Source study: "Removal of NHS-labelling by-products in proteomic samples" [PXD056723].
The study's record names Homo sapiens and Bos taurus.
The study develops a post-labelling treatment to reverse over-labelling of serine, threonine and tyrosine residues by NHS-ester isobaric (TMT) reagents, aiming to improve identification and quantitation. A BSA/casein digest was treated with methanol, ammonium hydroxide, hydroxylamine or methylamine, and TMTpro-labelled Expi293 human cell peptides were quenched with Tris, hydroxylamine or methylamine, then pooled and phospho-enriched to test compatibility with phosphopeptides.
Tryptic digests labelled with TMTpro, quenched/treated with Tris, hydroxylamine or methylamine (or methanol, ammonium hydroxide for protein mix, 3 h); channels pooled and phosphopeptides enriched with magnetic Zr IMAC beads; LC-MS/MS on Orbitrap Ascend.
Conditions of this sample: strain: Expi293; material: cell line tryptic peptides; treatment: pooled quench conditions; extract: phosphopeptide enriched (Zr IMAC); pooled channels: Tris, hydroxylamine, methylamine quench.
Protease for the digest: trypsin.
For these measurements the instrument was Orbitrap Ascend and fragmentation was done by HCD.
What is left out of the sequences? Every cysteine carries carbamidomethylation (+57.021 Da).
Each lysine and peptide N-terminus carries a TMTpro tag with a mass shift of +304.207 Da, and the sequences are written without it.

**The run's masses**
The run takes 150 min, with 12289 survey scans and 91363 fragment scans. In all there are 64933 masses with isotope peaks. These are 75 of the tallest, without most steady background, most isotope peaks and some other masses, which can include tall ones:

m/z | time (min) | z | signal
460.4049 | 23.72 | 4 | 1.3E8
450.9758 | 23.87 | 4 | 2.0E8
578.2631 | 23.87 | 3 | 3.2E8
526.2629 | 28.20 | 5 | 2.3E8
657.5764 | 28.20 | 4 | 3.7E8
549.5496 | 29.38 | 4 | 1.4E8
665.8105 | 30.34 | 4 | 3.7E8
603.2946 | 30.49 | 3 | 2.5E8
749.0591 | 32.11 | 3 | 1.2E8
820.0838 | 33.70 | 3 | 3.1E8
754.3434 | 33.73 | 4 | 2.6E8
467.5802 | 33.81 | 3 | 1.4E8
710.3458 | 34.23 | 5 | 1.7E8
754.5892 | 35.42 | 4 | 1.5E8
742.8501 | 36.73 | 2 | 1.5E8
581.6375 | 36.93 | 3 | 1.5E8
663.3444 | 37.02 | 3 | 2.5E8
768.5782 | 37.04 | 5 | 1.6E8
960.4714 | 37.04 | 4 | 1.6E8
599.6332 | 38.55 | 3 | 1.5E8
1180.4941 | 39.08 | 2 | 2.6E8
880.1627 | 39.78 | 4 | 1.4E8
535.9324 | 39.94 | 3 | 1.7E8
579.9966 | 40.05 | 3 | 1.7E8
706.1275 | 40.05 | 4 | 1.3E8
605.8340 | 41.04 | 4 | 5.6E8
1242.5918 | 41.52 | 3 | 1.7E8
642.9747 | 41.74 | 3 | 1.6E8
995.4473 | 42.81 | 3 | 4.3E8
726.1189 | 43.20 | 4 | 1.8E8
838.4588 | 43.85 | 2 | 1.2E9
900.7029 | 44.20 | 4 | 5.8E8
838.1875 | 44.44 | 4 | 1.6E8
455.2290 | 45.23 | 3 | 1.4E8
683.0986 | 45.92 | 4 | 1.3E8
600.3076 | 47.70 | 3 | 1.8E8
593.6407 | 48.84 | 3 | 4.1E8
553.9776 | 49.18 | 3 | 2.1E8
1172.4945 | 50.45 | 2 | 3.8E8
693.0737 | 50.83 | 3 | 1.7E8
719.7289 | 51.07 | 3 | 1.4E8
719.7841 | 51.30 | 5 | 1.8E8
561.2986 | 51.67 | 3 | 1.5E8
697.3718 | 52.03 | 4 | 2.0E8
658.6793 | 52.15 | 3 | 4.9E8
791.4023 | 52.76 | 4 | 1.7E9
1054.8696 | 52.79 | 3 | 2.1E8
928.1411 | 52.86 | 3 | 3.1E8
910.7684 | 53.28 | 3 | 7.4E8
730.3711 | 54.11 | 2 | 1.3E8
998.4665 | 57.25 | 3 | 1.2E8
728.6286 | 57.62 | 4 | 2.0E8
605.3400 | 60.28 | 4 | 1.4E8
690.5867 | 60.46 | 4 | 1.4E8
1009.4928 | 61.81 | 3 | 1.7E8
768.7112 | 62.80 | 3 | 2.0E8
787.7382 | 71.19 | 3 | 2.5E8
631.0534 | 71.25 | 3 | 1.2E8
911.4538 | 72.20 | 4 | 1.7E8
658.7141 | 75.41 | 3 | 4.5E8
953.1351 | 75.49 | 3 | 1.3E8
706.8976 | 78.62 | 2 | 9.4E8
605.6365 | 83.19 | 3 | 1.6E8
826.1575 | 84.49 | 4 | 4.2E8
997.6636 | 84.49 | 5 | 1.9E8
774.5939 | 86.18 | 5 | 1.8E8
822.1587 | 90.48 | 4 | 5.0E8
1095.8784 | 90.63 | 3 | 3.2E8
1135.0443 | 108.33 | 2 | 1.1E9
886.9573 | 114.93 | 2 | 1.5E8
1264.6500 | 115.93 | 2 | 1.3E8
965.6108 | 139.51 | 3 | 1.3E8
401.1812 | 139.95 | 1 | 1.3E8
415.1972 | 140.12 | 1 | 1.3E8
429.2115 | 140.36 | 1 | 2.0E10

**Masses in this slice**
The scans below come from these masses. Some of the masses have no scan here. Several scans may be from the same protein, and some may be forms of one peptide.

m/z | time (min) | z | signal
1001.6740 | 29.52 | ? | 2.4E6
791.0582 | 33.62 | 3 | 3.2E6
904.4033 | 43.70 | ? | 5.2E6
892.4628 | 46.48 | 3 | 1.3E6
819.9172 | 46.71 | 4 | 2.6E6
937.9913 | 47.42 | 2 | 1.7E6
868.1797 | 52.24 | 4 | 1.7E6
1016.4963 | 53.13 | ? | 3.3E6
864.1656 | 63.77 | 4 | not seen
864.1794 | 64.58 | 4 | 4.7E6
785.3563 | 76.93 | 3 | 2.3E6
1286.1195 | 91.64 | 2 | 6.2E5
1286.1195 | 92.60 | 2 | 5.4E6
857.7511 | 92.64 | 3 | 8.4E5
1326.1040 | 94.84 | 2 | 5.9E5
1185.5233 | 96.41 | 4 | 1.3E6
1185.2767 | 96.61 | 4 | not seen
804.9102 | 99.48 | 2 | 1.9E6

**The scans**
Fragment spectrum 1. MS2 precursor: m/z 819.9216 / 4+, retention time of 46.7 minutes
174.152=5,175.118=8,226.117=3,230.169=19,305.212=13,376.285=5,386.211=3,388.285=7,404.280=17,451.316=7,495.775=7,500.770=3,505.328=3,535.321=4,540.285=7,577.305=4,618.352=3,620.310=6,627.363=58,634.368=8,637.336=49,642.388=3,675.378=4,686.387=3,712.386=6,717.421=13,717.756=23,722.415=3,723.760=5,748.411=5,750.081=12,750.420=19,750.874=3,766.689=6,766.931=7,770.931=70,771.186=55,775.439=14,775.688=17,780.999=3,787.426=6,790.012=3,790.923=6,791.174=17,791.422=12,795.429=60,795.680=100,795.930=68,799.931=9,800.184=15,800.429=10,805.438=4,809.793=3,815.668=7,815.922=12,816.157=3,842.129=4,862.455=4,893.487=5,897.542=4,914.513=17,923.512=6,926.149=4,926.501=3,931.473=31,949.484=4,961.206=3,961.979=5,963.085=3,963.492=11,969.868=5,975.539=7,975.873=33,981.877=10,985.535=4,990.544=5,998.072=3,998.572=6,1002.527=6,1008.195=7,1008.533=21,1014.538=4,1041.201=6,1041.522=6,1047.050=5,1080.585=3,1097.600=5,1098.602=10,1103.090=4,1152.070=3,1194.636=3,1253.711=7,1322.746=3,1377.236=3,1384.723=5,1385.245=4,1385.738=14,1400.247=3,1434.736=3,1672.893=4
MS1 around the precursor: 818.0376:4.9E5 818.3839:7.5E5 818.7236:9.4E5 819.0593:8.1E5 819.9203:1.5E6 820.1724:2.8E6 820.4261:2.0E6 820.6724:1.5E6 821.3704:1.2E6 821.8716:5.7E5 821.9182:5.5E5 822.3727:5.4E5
Sequences that fit:
1) VTENGGS[Phospho]PQGIKS[Phospho]PSKPPGPNR: 0.99
Protein: Ras-responsive element-binding protein 1 (RREB1, Q92766)
Matched peaks: 795.680 = parent-H3PO4^4 iso1 | 795.930 = parent-H3PO4^4 iso2 | 795.429 = parent-H3PO4^4 | 627.363 = y9^2 | 637.336 = y6 | 931.473 = b7-H3PO4 | 750.420 = y15^3 iso1 | 404.280 = b1 | 305.212 = intact tag | 750.081 = y15^3 | 815.922 = parent-NH3^4 iso1 | 963.492 = b13-H3PO4^2 | 175.118 = y1 | 634.368 = b3 | 540.285 = y5 | 1253.711 = y9 | 815.668 = parent-NH3^4 | 787.426 = b5-H2O | 620.310 = y6-NH3 | 748.411 = b4 | 376.285 = a1 | 805.438 = b5 | 862.455 = b6 | 535.321 = y7^2 | 386.211 = y3 | 1322.746 = y10-H3PO4 | 505.328 = b2

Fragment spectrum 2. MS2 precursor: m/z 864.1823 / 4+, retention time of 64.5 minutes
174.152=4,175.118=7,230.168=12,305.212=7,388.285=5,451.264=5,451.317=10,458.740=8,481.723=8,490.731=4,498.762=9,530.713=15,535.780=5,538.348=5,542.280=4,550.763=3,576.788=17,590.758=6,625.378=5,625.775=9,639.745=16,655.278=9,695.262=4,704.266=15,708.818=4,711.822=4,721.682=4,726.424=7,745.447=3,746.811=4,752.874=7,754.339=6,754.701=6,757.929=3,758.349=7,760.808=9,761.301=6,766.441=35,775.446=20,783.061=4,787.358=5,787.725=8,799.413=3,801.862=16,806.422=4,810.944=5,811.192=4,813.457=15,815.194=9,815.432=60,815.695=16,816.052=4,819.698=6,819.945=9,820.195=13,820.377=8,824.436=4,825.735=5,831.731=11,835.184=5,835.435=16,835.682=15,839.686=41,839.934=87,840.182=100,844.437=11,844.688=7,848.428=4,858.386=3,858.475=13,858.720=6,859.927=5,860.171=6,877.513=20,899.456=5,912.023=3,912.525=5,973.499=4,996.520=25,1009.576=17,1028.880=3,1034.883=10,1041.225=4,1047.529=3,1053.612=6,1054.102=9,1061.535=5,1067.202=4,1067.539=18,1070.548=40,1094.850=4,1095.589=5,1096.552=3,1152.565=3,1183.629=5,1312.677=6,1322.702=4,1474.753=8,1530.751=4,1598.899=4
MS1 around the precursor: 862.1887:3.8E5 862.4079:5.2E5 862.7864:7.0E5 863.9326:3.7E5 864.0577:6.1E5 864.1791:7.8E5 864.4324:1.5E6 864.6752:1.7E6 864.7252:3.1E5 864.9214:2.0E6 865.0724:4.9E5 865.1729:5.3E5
Sequences that fit:
1) FMEQSRS[Phospho]PSVS[Phospho]PSKQPVSTSSK: 0.65
2) FMEQSRS[Phospho]PS[Phospho]VSPSKQPVSTSSK: 0.25
Protein: Syndetin (VPS50, Q96JG6)
Matched peaks (first sequence): 840.182 = parent-H3PO4^4 iso2 | 839.934 = parent-H3PO4^4 iso1 | 839.686 = parent-H3PO4^4 | 877.513 = y11^2 | 1009.576 = y7 | 576.788 = b7-H3PO4^2 | 801.862 = b11-H3PO4^2 | 813.457 = y5 | 451.317 = y1 | 625.775 = b7^2 | 758.349 = b10-H2O^2 | 305.212 = intact tag | 726.424 = y4 | 860.171 = parent-NH3^4 iso1 | 859.927 = parent-NH3^4 | 625.378 = y3 | 912.525 = y6 | 538.348 = y2 | 1322.702 = y19-H3PO4^2 | 542.280 = b6^2 | 708.818 = b9-H2O^2 | 912.023 = y12-H3PO4^2 | 1152.565 = b7-H3PO4

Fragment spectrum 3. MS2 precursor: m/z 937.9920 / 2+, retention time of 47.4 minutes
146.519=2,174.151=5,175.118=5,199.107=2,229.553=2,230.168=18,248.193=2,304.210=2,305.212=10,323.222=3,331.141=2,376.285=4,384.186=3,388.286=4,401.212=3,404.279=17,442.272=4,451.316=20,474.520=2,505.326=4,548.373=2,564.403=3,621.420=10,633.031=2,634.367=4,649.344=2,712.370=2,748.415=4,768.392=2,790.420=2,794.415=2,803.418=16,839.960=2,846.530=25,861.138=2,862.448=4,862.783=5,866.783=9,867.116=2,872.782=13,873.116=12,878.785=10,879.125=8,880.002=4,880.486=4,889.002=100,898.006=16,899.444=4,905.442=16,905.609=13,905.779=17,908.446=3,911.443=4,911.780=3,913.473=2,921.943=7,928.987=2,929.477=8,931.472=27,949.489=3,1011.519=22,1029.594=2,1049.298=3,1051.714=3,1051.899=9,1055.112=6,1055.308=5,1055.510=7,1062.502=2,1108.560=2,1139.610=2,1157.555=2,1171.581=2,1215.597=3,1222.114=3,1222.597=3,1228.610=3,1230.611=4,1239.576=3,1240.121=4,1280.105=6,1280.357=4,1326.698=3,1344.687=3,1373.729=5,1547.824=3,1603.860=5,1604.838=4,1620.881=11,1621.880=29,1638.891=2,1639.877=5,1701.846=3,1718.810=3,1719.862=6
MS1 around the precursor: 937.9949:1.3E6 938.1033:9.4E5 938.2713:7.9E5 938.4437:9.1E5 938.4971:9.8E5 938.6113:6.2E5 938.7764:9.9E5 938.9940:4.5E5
Relative to scan 1, this peptide measures about 1401.69 Da lighter. Shared peaks include scan 1's b1, b2, b3, b4 and b6.
Sequences that fit:
1) VTENGGS[Phospho]PQGIK: 0.99
Protein: Ras-responsive element-binding protein 1 (RREB1, Q92766)
Matched peaks: 889.002 = parent-H3PO4^2 | 931.472 = b7-H3PO4 | 846.530 = y5 | 451.316 = y1 | 404.279 = b1 | 621.420 = y3 | 305.212 = intact tag | 929.477 = parent-NH3^2 | 1373.729 = y11-H3PO4 | 634.367 = b3 | 376.285 = a1 | 748.415 = b4 | 505.326 = b2 | 862.448 = b6 | 1326.698 = b11-H3PO4 | 564.403 = y2 | 928.987 = parent-H2O^2 | 1029.594 = y8-H3PO4

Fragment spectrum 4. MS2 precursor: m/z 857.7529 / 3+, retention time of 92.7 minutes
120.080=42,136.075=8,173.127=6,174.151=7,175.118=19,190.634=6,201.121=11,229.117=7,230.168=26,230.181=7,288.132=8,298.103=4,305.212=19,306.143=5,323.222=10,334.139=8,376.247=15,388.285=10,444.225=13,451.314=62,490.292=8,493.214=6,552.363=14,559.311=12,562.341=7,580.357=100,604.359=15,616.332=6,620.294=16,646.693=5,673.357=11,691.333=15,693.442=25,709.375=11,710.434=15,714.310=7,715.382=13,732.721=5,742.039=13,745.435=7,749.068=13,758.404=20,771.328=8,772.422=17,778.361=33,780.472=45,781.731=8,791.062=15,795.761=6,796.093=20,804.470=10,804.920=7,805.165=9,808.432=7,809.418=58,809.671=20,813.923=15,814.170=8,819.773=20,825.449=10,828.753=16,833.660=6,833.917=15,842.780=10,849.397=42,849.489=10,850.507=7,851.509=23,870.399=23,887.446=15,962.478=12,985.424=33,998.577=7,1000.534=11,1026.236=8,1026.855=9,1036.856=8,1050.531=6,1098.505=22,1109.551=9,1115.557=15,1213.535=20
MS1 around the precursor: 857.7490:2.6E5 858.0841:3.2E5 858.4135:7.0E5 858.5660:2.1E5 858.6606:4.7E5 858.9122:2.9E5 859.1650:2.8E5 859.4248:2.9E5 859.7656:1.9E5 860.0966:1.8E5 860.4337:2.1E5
Sequences that fit:
1) ANS[Phospho]GGVDLDSSGEFASIEK: 0.99
Protein: Ras-responsive element-binding protein 1 (RREB1, Q92766)
Matched peaks: 580.357 = y2 | 451.314 = y1 | 780.472 = y4 | 120.080 = imm. F | 985.424 = b7 | 693.442 = y3 | 870.399 = b6 | 851.509 = y5 | 1098.505 = b8 | 1213.535 = b9 | 305.212 = intact tag | 772.422 = b6-H3PO4 | 887.446 = b7-H3PO4 | 376.247 = b1 | 1115.557 = b9-H3PO4 | 559.311 = b3-H3PO4 | 1000.534 = b8-H3PO4 | 673.357 = b5-H3PO4 | 201.121 = int(SI) | 334.139 = int(GEF) | 490.292 = b2 | 288.132 = int(FAS-H2O) | 771.328 = b5 | 229.117 = int(DL) | 714.310 = b4 | 998.577 = y6 | 173.127 = int(SI-CO) | 616.332 = b4-H3PO4 | 306.143 = int(FAS)

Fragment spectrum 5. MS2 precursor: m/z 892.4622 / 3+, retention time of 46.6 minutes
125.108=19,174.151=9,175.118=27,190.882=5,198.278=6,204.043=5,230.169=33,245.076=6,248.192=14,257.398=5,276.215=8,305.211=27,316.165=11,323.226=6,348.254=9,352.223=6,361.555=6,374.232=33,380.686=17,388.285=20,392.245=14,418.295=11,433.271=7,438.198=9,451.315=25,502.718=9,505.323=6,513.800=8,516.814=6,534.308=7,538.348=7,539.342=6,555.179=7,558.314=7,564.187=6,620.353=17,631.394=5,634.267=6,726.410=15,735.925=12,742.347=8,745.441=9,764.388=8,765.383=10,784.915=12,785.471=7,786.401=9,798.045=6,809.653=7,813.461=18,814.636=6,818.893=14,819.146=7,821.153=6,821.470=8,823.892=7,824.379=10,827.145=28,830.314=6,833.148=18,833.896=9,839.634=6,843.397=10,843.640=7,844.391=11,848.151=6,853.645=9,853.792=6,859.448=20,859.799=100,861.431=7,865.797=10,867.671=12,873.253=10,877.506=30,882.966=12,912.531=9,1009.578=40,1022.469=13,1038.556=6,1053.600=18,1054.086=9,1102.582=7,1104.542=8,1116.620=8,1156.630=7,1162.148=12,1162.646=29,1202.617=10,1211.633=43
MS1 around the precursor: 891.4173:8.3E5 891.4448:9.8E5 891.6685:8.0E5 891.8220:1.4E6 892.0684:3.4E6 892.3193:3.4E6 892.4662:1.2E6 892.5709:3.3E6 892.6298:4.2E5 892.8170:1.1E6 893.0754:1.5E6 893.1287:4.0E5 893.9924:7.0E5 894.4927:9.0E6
Sequences that fit:
1) S[Phospho]PSVS[Phospho]PSKQPVSTSSK: 0.60
2) SPS[Phospho]VS[Phospho]PSKQPVSTSSK: 0.35
Protein: Syndetin (VPS50, Q96JG6)
Matched peaks (first sequence): 859.799 = parent-H3PO4^3 | 1009.578 = y7 | 877.506 = y11^2 | 305.211 = intact tag | 451.315 = y1 | 813.461 = y5 | 1053.600 = y15-H3PO4^2 | 882.966 = b11-H3PO4^2 | 784.915 = b9-H3PO4^2 | 824.379 = b5-H3PO4 | 833.896 = b9^2 | 912.531 = y6 | 1054.086 = y14^2 | 1104.542 = b15-NH3^2 | 558.314 = b3-H3PO4 | 785.471 = y9^2 | 1102.582 = y15^2 | 538.348 = y2

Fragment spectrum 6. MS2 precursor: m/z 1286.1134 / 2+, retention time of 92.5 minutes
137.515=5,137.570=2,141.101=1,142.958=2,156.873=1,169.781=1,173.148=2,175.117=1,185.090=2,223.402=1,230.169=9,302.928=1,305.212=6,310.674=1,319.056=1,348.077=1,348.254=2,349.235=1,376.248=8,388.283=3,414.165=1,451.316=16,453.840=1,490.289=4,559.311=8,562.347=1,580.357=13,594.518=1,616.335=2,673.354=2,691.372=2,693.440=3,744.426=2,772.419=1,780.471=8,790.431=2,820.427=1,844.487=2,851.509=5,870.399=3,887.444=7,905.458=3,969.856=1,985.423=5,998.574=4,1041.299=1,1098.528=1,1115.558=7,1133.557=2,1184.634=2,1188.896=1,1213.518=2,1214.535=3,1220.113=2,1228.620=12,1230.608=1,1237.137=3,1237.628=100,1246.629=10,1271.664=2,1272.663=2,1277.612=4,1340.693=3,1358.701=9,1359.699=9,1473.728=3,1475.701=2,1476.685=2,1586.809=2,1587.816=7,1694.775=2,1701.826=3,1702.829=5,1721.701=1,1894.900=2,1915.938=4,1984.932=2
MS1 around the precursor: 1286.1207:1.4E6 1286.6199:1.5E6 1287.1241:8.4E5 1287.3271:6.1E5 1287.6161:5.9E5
The same neutral mass as scan 4, in a different charge state and at about the same time. Shared peaks include scan 4's b6, b7, y1, y2, y3, y4, y5 and y6.
Sequences that fit:
1) ANS[Phospho]GGVDLDSSGEFASIEK: 0.99
Protein: Ras-responsive element-binding protein 1 (RREB1, Q92766)
Matched peaks: 451.316 = y1 | 580.357 = y2 | 1359.699 = y10 iso1 | 1358.701 = y10 | 780.471 = y4 | 559.311 = b3-H3PO4 | 376.248 = b1 | 1115.558 = b9-H3PO4 | 887.444 = b7-H3PO4 | 305.212 = intact tag | 851.509 = y5 | 1702.829 = y13 iso1 | 985.423 = b7 | 1277.612 = parent-NH3^2 | 998.574 = y6 | 490.289 = b2 | 693.440 = y3 | 1473.728 = y11 | 1237.137 = parent-H3PO4^2 | 1340.693 = y10-H2O | 1701.826 = y13 | 870.399 = b6 | 1184.634 = y8 | 1586.809 = y12 | 616.335 = b4-H3PO4 | 673.354 = b5-H3PO4 | 1272.663 = y9 iso1 | 1271.664 = y9 | 348.254 = a1 | 772.419 = b6-H3PO4 | 562.347 = y2-H2O

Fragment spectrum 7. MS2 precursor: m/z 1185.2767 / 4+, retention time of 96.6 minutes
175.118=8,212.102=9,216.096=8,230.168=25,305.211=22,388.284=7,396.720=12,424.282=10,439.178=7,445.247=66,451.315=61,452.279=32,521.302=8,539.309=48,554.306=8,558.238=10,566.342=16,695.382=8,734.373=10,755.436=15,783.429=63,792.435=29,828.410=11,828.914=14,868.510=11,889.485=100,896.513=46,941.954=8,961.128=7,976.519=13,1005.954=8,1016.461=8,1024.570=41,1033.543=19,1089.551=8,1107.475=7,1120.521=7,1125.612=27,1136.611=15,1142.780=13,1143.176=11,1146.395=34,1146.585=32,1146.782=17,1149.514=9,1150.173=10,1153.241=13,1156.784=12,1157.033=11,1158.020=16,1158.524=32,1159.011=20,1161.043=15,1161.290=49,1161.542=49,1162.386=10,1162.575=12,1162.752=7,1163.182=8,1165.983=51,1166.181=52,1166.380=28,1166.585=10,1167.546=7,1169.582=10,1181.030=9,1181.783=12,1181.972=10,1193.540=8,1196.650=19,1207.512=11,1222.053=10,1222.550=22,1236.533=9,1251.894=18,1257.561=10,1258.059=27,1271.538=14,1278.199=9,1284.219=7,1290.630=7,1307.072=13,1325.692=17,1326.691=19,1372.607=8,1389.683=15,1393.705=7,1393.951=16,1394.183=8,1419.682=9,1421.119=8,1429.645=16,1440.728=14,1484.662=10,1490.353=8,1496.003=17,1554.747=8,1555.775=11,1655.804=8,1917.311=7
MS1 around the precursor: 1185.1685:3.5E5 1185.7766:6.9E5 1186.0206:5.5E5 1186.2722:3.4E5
Sequences that fit:
1) FSPFLQTAEDNTQDEVAGAPADHHGPS[Phospho]DEEQGSPPEDK: 0.98
Protein: Ras-responsive element-binding protein 1 (RREB1, Q92766)
Matched peaks: 889.485 = y5 | 445.247 = y5^2 | 783.429 = b4 | 451.315 = y1 | 539.309 = b2 | 896.513 = b5 | 1024.570 = b6 | 1158.524 = y19-H3PO4^2 iso1 | 452.279 = b1 | 792.435 = y4 | 1125.612 = b7 | 1258.059 = y22-H3PO4^2 iso1 | 305.211 = intact tag | 1222.550 = y21-H3PO4^2 iso1 | 1033.543 = y7 | 1326.691 = b9 iso1 | 1196.650 = b8 | 1325.692 = b9 | 1158.020 = y19-H3PO4^2 | 566.342 = y2 | 755.436 = a4 | 1440.728 = b10 | 976.519 = y6 | 396.720 = y4^2 | 868.510 = a5 | 1257.561 = y22-H3PO4^2 | 424.282 = a1 | 558.238 = int(PADHH) | 1222.053 = y21-H3PO4^2 | 1181.030 = parent-NH3^4 | 1419.682 = y10 | 1655.804 = b12 | 216.096 = int(NT) | 1193.540 = y20-H3PO4^2 | 695.382 = y3 | 1554.747 = b11 | 521.302 = b2-H2O | 1016.461 = y16-H3PO4^2 | 1290.630 = y9 | 439.178 = int(PPED)

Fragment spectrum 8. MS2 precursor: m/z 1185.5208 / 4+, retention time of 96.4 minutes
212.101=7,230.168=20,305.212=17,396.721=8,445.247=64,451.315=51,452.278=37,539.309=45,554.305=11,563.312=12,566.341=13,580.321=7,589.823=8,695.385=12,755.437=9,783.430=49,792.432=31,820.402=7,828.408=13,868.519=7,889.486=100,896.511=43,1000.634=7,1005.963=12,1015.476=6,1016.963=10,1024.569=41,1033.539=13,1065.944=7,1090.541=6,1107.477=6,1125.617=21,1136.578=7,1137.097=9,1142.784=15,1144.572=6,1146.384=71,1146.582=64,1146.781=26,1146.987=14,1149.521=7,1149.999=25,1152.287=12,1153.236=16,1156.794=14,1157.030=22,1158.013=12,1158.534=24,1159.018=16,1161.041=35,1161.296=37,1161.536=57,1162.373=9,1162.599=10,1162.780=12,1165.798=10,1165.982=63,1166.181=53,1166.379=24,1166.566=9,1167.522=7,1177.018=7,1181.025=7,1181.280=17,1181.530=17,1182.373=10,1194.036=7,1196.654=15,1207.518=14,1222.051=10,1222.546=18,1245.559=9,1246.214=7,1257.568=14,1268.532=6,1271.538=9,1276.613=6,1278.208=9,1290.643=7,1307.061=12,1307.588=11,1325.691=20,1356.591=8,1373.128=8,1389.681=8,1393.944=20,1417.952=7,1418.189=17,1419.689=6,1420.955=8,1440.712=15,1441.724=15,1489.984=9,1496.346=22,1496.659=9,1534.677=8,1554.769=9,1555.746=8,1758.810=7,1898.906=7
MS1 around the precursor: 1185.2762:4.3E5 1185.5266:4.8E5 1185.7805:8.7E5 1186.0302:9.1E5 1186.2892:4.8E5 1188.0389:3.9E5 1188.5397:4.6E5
Sequences that fit:
1) FSPFLQTAEDNTQDEVAGAPADHHGPS[Phospho]DEEQGSPPEDK at M+1: 0.60
2) FSPFLQTAEDNTQ[Deamidated]DEVAGAPADHHGPS[Phospho]DEEQGSPPEDK: 0.15
3) FSPFLQTAEDN[Deamidated]TQDEVAGAPADHHGPS[Phospho]DEEQGSPPEDK: 0.15
4) FSPFLQTAEDNTQDEVAGAPADHHGPS[Phospho]DEEQ[Deamidated]GSPPEDK: 0.10
Protein: Ras-responsive element-binding protein 1 (RREB1, Q92766)
Matched peaks (first sequence): 889.486 = y5 | 445.247 = y5^2 | 451.315 = y1 | 783.430 = b4 | 539.309 = b2 | 896.511 = b5 | 1024.569 = b6 | 452.278 = b1 | 792.432 = y4 | 1125.617 = b7 | 1325.691 = b9 | 1222.546 = y21-H3PO4^2 iso1 | 1181.280 = parent-NH3^4 iso1 | 305.212 = intact tag | 1181.530 = parent-NH3^4 iso2 | 1441.724 = b10 iso1 | 1196.654 = b8 | 1440.712 = b10 | 1257.568 = y22-H3PO4^2 | 566.341 = y2 | 1033.539 = y7 | 1158.013 = y19-H3PO4^2 | 695.385 = y3 | 1222.051 = y21-H3PO4^2 | 755.437 = a4 | 1554.769 = b11 | 396.721 = y4^2 | 1290.643 = y9 | 1181.025 = parent-NH3^4 | 868.519 = a5 | 1898.906 = b14 | 1144.572 = y8-NH3 | 1419.689 = y10

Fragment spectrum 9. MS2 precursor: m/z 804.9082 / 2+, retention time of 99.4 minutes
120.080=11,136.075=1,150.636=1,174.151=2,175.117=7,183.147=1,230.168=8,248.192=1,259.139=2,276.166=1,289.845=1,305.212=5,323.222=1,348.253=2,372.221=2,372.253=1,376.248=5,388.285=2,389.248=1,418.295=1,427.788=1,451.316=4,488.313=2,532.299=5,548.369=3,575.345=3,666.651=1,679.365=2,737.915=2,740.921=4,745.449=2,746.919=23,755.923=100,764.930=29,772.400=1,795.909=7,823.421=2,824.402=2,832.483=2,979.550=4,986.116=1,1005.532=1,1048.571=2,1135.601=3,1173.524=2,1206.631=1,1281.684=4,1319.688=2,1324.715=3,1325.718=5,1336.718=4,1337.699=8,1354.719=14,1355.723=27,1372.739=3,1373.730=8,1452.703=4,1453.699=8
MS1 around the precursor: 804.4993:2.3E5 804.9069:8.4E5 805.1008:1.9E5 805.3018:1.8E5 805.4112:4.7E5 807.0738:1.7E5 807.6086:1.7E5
Sequences that fit:
1) ASS[Phospho]FSGISVLTR: 0.85
2) AS[Phospho]SFSGISVLTR: 0.10
Protein: R3H domain-containing protein 1 (R3HDM1, Q15032)
Matched peaks (first sequence): 755.923 = parent-H3PO4^2 | 120.080 = imm. F | 795.909 = parent-H2O^2 | 175.117 = y1 | 376.248 = b1 | 305.212 = intact tag | 532.299 = b3-H3PO4 | 979.550 = y9 | 1336.718 = b11-H3PO4 | 1135.601 = y11-H3PO4 | 575.345 = y5 | 348.253 = a1 | 259.139 = y2-NH3 | 1048.571 = y10-H3PO4 | 488.313 = y4 | 745.449 = y7 | 679.365 = b4-H3PO4 | 832.483 = y8 | 823.421 = b6-H3PO4 | 372.221 = y3-NH3 | 276.166 = y2 | 389.248 = y3

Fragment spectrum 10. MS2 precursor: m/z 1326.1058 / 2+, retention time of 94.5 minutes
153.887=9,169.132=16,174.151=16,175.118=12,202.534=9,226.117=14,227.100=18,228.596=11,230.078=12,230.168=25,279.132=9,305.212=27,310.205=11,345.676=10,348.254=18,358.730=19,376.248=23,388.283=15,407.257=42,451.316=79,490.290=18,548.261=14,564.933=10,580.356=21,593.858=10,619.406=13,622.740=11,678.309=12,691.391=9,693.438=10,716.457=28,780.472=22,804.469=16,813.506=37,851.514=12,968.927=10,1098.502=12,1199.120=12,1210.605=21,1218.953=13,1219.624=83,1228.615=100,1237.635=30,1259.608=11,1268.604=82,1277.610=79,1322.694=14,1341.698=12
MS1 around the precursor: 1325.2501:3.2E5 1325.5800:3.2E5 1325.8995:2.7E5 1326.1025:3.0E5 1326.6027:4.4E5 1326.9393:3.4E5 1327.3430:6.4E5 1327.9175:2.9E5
Compared with scan 4, the neutral mass is about 79.96 Da heavier. Shared peaks include that scan's b1, b2, b8, y1, y2, y3, y4 and y5.
Sequences that fit:
1) ANS[Phospho]GGVDLDS[Phospho]SGEFASIEK: 0.55
2) ANS[Phospho]GGVDLDSS[Phospho]GEFASIEK: 0.25
3) ANSGGVDLDS[Phospho]S[Phospho]GEFASIEK: 0.05
Protein: Ras-responsive element-binding protein 1 (RREB1, Q92766)
Matched peaks (first sequence): 451.316 = y1 | 305.212 = intact tag | 376.248 = b1 | 780.472 = y4 | 580.356 = y2 | 348.254 = a1 | 490.290 = b2 | 851.514 = y5 | 1098.502 = b8 | 693.438 = y3

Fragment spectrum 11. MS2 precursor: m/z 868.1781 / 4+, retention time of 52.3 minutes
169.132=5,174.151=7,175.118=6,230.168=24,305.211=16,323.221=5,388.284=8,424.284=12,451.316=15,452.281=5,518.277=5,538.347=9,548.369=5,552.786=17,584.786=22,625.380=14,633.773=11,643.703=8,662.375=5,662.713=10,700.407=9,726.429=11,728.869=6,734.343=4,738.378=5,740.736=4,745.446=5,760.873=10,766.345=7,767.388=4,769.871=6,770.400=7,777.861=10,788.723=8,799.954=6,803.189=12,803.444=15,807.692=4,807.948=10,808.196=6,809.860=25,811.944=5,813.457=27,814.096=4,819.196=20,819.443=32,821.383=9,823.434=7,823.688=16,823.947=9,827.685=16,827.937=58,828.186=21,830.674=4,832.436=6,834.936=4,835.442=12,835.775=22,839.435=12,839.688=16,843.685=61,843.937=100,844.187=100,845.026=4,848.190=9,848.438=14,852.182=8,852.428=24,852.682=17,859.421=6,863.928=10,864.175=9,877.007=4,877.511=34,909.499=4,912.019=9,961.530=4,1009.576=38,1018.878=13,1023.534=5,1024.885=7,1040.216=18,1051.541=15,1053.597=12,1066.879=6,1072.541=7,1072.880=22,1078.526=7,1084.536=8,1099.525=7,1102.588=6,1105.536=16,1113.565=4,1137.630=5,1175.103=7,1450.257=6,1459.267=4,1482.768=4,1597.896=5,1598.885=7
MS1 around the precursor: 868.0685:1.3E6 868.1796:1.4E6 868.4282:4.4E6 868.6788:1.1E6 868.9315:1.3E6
Sequences that fit:
1) FM[Oxidation]EQSRS[Phospho]PSVS[Phospho]PSKQPVSTSSK: 0.80
2) FM[Oxidation]EQSRS[Phospho]PS[Phospho]VSPSKQPVSTSSK: 0.10
3) FM[Oxidation]EQS[Phospho]RSPSVS[Phospho]PSKQPVSTSSK: 0.05
Protein: Syndetin (VPS50, Q96JG6)
Matched peaks (first sequence): 844.187 = parent-H3PO4^4 iso2 | 843.937 = parent-H3PO4^4 iso1 | 843.685 = parent-H3PO4^4 | 1009.576 = y7 | 877.511 = y11^2 | 813.457 = y5 | 809.860 = b11-H3PO4^2 | 852.428 = parent-CH4SO^4 iso1 | 584.786 = b7-H3PO4^2 | 852.682 = parent-CH4SO^4 iso2 | 305.211 = intact tag | 451.316 = y1 | 625.380 = y3 | 424.284 = a1 | 1053.597 = y15-H3PO4^2 | 726.429 = y4 | 633.773 = b7^2 | 863.928 = parent-NH3^4 | 538.347 = y2 | 864.175 = parent-NH3^4 iso1 | 912.019 = y12-H3PO4^2 | 852.182 = parent-CH4SO^4 | 766.345 = b10-H2O^2 | 1102.588 = y15^2 | 745.446 = int(PSKQ) | 1137.630 = y8 | 452.281 = b1

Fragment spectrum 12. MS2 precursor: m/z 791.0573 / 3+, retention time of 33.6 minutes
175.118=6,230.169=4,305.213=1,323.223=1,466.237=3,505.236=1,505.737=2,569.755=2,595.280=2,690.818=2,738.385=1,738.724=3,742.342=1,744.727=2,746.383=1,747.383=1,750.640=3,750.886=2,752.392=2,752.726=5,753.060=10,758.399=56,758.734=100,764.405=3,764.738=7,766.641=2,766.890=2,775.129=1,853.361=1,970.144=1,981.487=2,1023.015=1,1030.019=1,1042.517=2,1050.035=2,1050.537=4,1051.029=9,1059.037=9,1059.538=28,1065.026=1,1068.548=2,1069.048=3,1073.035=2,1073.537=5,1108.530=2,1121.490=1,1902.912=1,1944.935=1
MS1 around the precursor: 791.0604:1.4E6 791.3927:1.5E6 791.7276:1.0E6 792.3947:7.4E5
Sequences that fit:
1) S[Phospho]KSIEEREEEYQR: 0.55
2) SKS[Phospho]IEEREEEYQR: 0.45
Protein: R3H domain-containing protein 1 (R3HDM1, Q15032) (or a close relative)
Matched peaks (first sequence): 758.734 = parent-H3PO4^3 iso1 | 758.399 = parent-H3PO4^3 | 175.118 = y1 | 466.237 = y3 | 569.755 = y8^2 | 1050.035 = b12-H3PO4^2 | 595.280 = y4 | 690.818 = y10^2 | 505.236 = y7^2 | 305.213 = intact tag | 853.361 = y6

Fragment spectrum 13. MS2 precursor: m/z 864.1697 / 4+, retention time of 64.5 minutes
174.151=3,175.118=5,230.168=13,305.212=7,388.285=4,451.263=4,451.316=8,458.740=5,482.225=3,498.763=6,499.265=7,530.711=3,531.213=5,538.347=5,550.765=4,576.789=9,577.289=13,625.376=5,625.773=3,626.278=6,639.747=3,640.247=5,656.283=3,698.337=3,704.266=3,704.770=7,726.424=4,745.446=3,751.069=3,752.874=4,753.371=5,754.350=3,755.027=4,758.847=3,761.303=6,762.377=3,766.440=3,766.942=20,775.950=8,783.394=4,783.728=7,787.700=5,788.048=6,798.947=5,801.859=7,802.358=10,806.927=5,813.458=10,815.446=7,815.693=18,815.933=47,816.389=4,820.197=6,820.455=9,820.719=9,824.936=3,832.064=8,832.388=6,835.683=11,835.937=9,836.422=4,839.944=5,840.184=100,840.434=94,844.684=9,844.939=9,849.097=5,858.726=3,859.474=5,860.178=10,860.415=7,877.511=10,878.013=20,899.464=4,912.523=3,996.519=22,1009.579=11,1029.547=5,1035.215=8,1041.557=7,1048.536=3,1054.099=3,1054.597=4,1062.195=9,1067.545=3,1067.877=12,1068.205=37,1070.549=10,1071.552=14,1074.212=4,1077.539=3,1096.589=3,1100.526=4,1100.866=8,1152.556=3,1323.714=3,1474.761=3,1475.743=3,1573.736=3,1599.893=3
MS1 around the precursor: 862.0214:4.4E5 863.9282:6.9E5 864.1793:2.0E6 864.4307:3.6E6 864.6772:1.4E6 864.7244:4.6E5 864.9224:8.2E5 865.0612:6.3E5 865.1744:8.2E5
Sequences that fit:
1) FMEQSRS[Phospho]PSVS[Phospho]PSKQPVSTSSK: 0.55
2) FMEQS[Phospho]RSPSVS[Phospho]PSKQPVSTSSK: 0.15
3) FMEQSRS[Phospho]PS[Phospho]VSPSKQPVSTSSK: 0.10
Protein: Syndetin (VPS50, Q96JG6)
Matched peaks (first sequence): 878.013 = y11^2 iso1 | 1009.579 = y7 | 802.358 = b11-H3PO4^2 iso1 | 813.458 = y5 | 877.511 = y11^2 | 576.789 = b7-H3PO4^2 | 451.316 = y1 | 801.859 = b11-H3PO4^2 | 305.212 = intact tag | 625.376 = y3 | 538.347 = y2 | 726.424 = y4 | 912.523 = y6 | 758.847 = b10-NH3^2 | 625.773 = b7^2

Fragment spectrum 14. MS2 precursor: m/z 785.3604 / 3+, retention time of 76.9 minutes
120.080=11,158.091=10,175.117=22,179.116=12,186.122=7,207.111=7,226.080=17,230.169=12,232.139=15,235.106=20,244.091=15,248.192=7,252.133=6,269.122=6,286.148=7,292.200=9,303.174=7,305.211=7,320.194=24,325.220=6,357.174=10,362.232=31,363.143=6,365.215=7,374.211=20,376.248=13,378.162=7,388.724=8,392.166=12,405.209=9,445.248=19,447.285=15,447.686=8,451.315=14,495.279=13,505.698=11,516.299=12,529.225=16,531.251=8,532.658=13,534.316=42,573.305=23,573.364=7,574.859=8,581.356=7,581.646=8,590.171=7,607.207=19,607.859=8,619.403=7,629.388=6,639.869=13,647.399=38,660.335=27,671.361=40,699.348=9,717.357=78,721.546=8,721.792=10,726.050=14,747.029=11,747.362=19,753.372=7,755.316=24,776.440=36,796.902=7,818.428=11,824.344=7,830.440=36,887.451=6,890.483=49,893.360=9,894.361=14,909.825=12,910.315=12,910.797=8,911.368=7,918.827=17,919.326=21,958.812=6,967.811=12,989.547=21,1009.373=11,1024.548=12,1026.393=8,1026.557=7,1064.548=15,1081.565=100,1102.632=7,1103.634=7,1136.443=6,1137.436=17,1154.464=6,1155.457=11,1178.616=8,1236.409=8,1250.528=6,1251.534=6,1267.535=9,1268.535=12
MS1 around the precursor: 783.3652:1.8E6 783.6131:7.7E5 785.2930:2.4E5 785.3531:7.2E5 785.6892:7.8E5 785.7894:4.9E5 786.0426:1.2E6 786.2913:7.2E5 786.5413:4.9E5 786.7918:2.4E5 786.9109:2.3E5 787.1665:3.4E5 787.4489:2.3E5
Sequences that fit:
1) AASIENVLQDSS[Phospho]PEHCGR: 0.90
2) AASIENVLQDS[Phospho]SPEHCGR: 0.05
Protein: E3 ubiquitin-protein ligase MGRN1 (MGRN1, O60291)
Matched peaks (first sequence): 890.483 = b6 | 534.316 = b3 | 647.399 = b4 | 776.440 = b5 | 755.316 = y6 | 175.117 = y1 | 989.547 = b7 | 529.225 = y4 | 447.285 = b2 | 232.139 = y2 | 376.248 = b1 | 392.166 = y3 | 1268.535 = y11-H3PO4 iso1 | 158.091 = y1-NH3 | 357.174 = int(IEN) | 1267.535 = y11-H3PO4 | 1026.393 = y9-H3PO4 | 911.368 = y8-H3PO4 | 378.162 = y6^2 | 1103.634 = b8 iso1 | 1102.632 = b8 | 824.344 = y7-H3PO4 | 619.403 = a4 | 305.211 = intact tag | 1154.464 = y10-H3PO4 | 629.388 = b4-H2O

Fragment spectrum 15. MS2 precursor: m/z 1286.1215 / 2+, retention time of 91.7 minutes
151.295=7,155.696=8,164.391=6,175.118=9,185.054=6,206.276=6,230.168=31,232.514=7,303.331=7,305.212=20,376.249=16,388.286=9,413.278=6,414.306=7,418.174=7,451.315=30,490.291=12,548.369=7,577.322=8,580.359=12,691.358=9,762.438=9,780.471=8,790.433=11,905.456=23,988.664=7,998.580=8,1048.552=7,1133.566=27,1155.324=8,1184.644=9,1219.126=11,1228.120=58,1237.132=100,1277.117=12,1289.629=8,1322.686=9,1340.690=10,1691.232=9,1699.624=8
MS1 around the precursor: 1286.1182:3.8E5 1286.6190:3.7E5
The same neutral mass as scan 4, in a different charge state. A modification may sit on another residue here, which would move the fragments between the two sites. The peaks in common include scan 4's b1, b2, y1, y2, y4 and y6.
Sequences that fit:
1) ANSGGVDLDSS[Phospho]GEFASIEK: 0.60
2) ANSGGVDLDS[Phospho]SGEFASIEK: 0.40
Protein: Ras-responsive element-binding protein 1 (RREB1, Q92766)
Matched peaks (first sequence): 1237.132 = parent-H3PO4^2 | 451.315 = y1 | 1133.566 = b9 | 905.456 = b7 | 305.212 = intact tag | 376.249 = b1 | 580.359 = y2 | 490.291 = b2 | 1277.117 = parent-H2O^2 | 790.433 = b6 | 1340.690 = y10-H3PO4 | 1184.644 = y8 | 762.438 = a6 | 691.358 = b5 | 1289.629 = b11-H3PO4 | 998.580 = y6 | 780.471 = y4 | 577.322 = b3

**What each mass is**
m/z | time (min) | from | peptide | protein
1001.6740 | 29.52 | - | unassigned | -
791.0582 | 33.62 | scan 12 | S[Phospho]KSIEEREEEYQR (site uncertain) | R3HDM1 (or a close relative)
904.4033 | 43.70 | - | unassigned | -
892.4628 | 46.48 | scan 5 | S[Phospho]PSVS[Phospho]PSKQPVSTSSK (site uncertain) | VPS50
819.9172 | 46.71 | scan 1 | VTENGGS[Phospho]PQGIKS[Phospho]PSKPPGPNR | RREB1
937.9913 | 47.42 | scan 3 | VTENGGS[Phospho]PQGIK | RREB1
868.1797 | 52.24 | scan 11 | FM[Oxidation]EQSRS[Phospho]PSVS[Phospho]PSKQPVSTSSK (site uncertain) | VPS50
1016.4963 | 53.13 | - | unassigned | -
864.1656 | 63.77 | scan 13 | FMEQSRS[Phospho]PSVS[Phospho]PSKQPVSTSSK (site uncertain) | VPS50
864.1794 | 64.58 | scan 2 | FMEQSRS[Phospho]PSVS[Phospho]PSKQPVSTSSK (site uncertain) | VPS50
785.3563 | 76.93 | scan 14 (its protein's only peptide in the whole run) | AASIENVLQDSS[Phospho]PEHCGR (site uncertain) | MGRN1 (rests on one peptide)
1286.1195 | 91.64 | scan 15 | ANSGGVDLDSS[Phospho]GEFASIEK (site uncertain) | RREB1
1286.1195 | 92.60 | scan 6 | ANS[Phospho]GGVDLDSSGEFASIEK | RREB1
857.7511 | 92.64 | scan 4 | ANS[Phospho]GGVDLDSSGEFASIEK | RREB1
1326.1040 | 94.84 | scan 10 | ANS[Phospho]GGVDLDS[Phospho]SGEFASIEK (site uncertain) | RREB1
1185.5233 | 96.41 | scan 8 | FSPFLQTAEDNTQDEVAGAPADHHGPS[Phospho]DEEQGSPPEDK at M+1 (uncertain) | RREB1
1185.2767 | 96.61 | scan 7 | FSPFLQTAEDNTQDEVAGAPADHHGPS[Phospho]DEEQGSPPEDK | RREB1
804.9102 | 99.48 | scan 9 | ASS[Phospho]FSGISVLTR (site uncertain) | R3HDM1

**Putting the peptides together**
- Scans 1, 3, 4, 6, 7, 8, 10 and 15: 4 peptides of Ras-responsive element-binding protein 1 (RREB1, Q92766). These scans cover residues 30-51, 1165-1183 and 1193-1230 of its 1687 residues.
- Scans 2, 5, 11 and 13: 2 peptides of Syndetin (VPS50, Q96JG6). These scans cover residues 488-509 of its 964 residues.
- Scans 9 and 12: 2 peptides of R3H domain-containing protein 1 (R3HDM1, Q15032). These scans cover residues 280-292 and 379-390 of its 1099 residues. 1 of the peptides could also come from a close relative.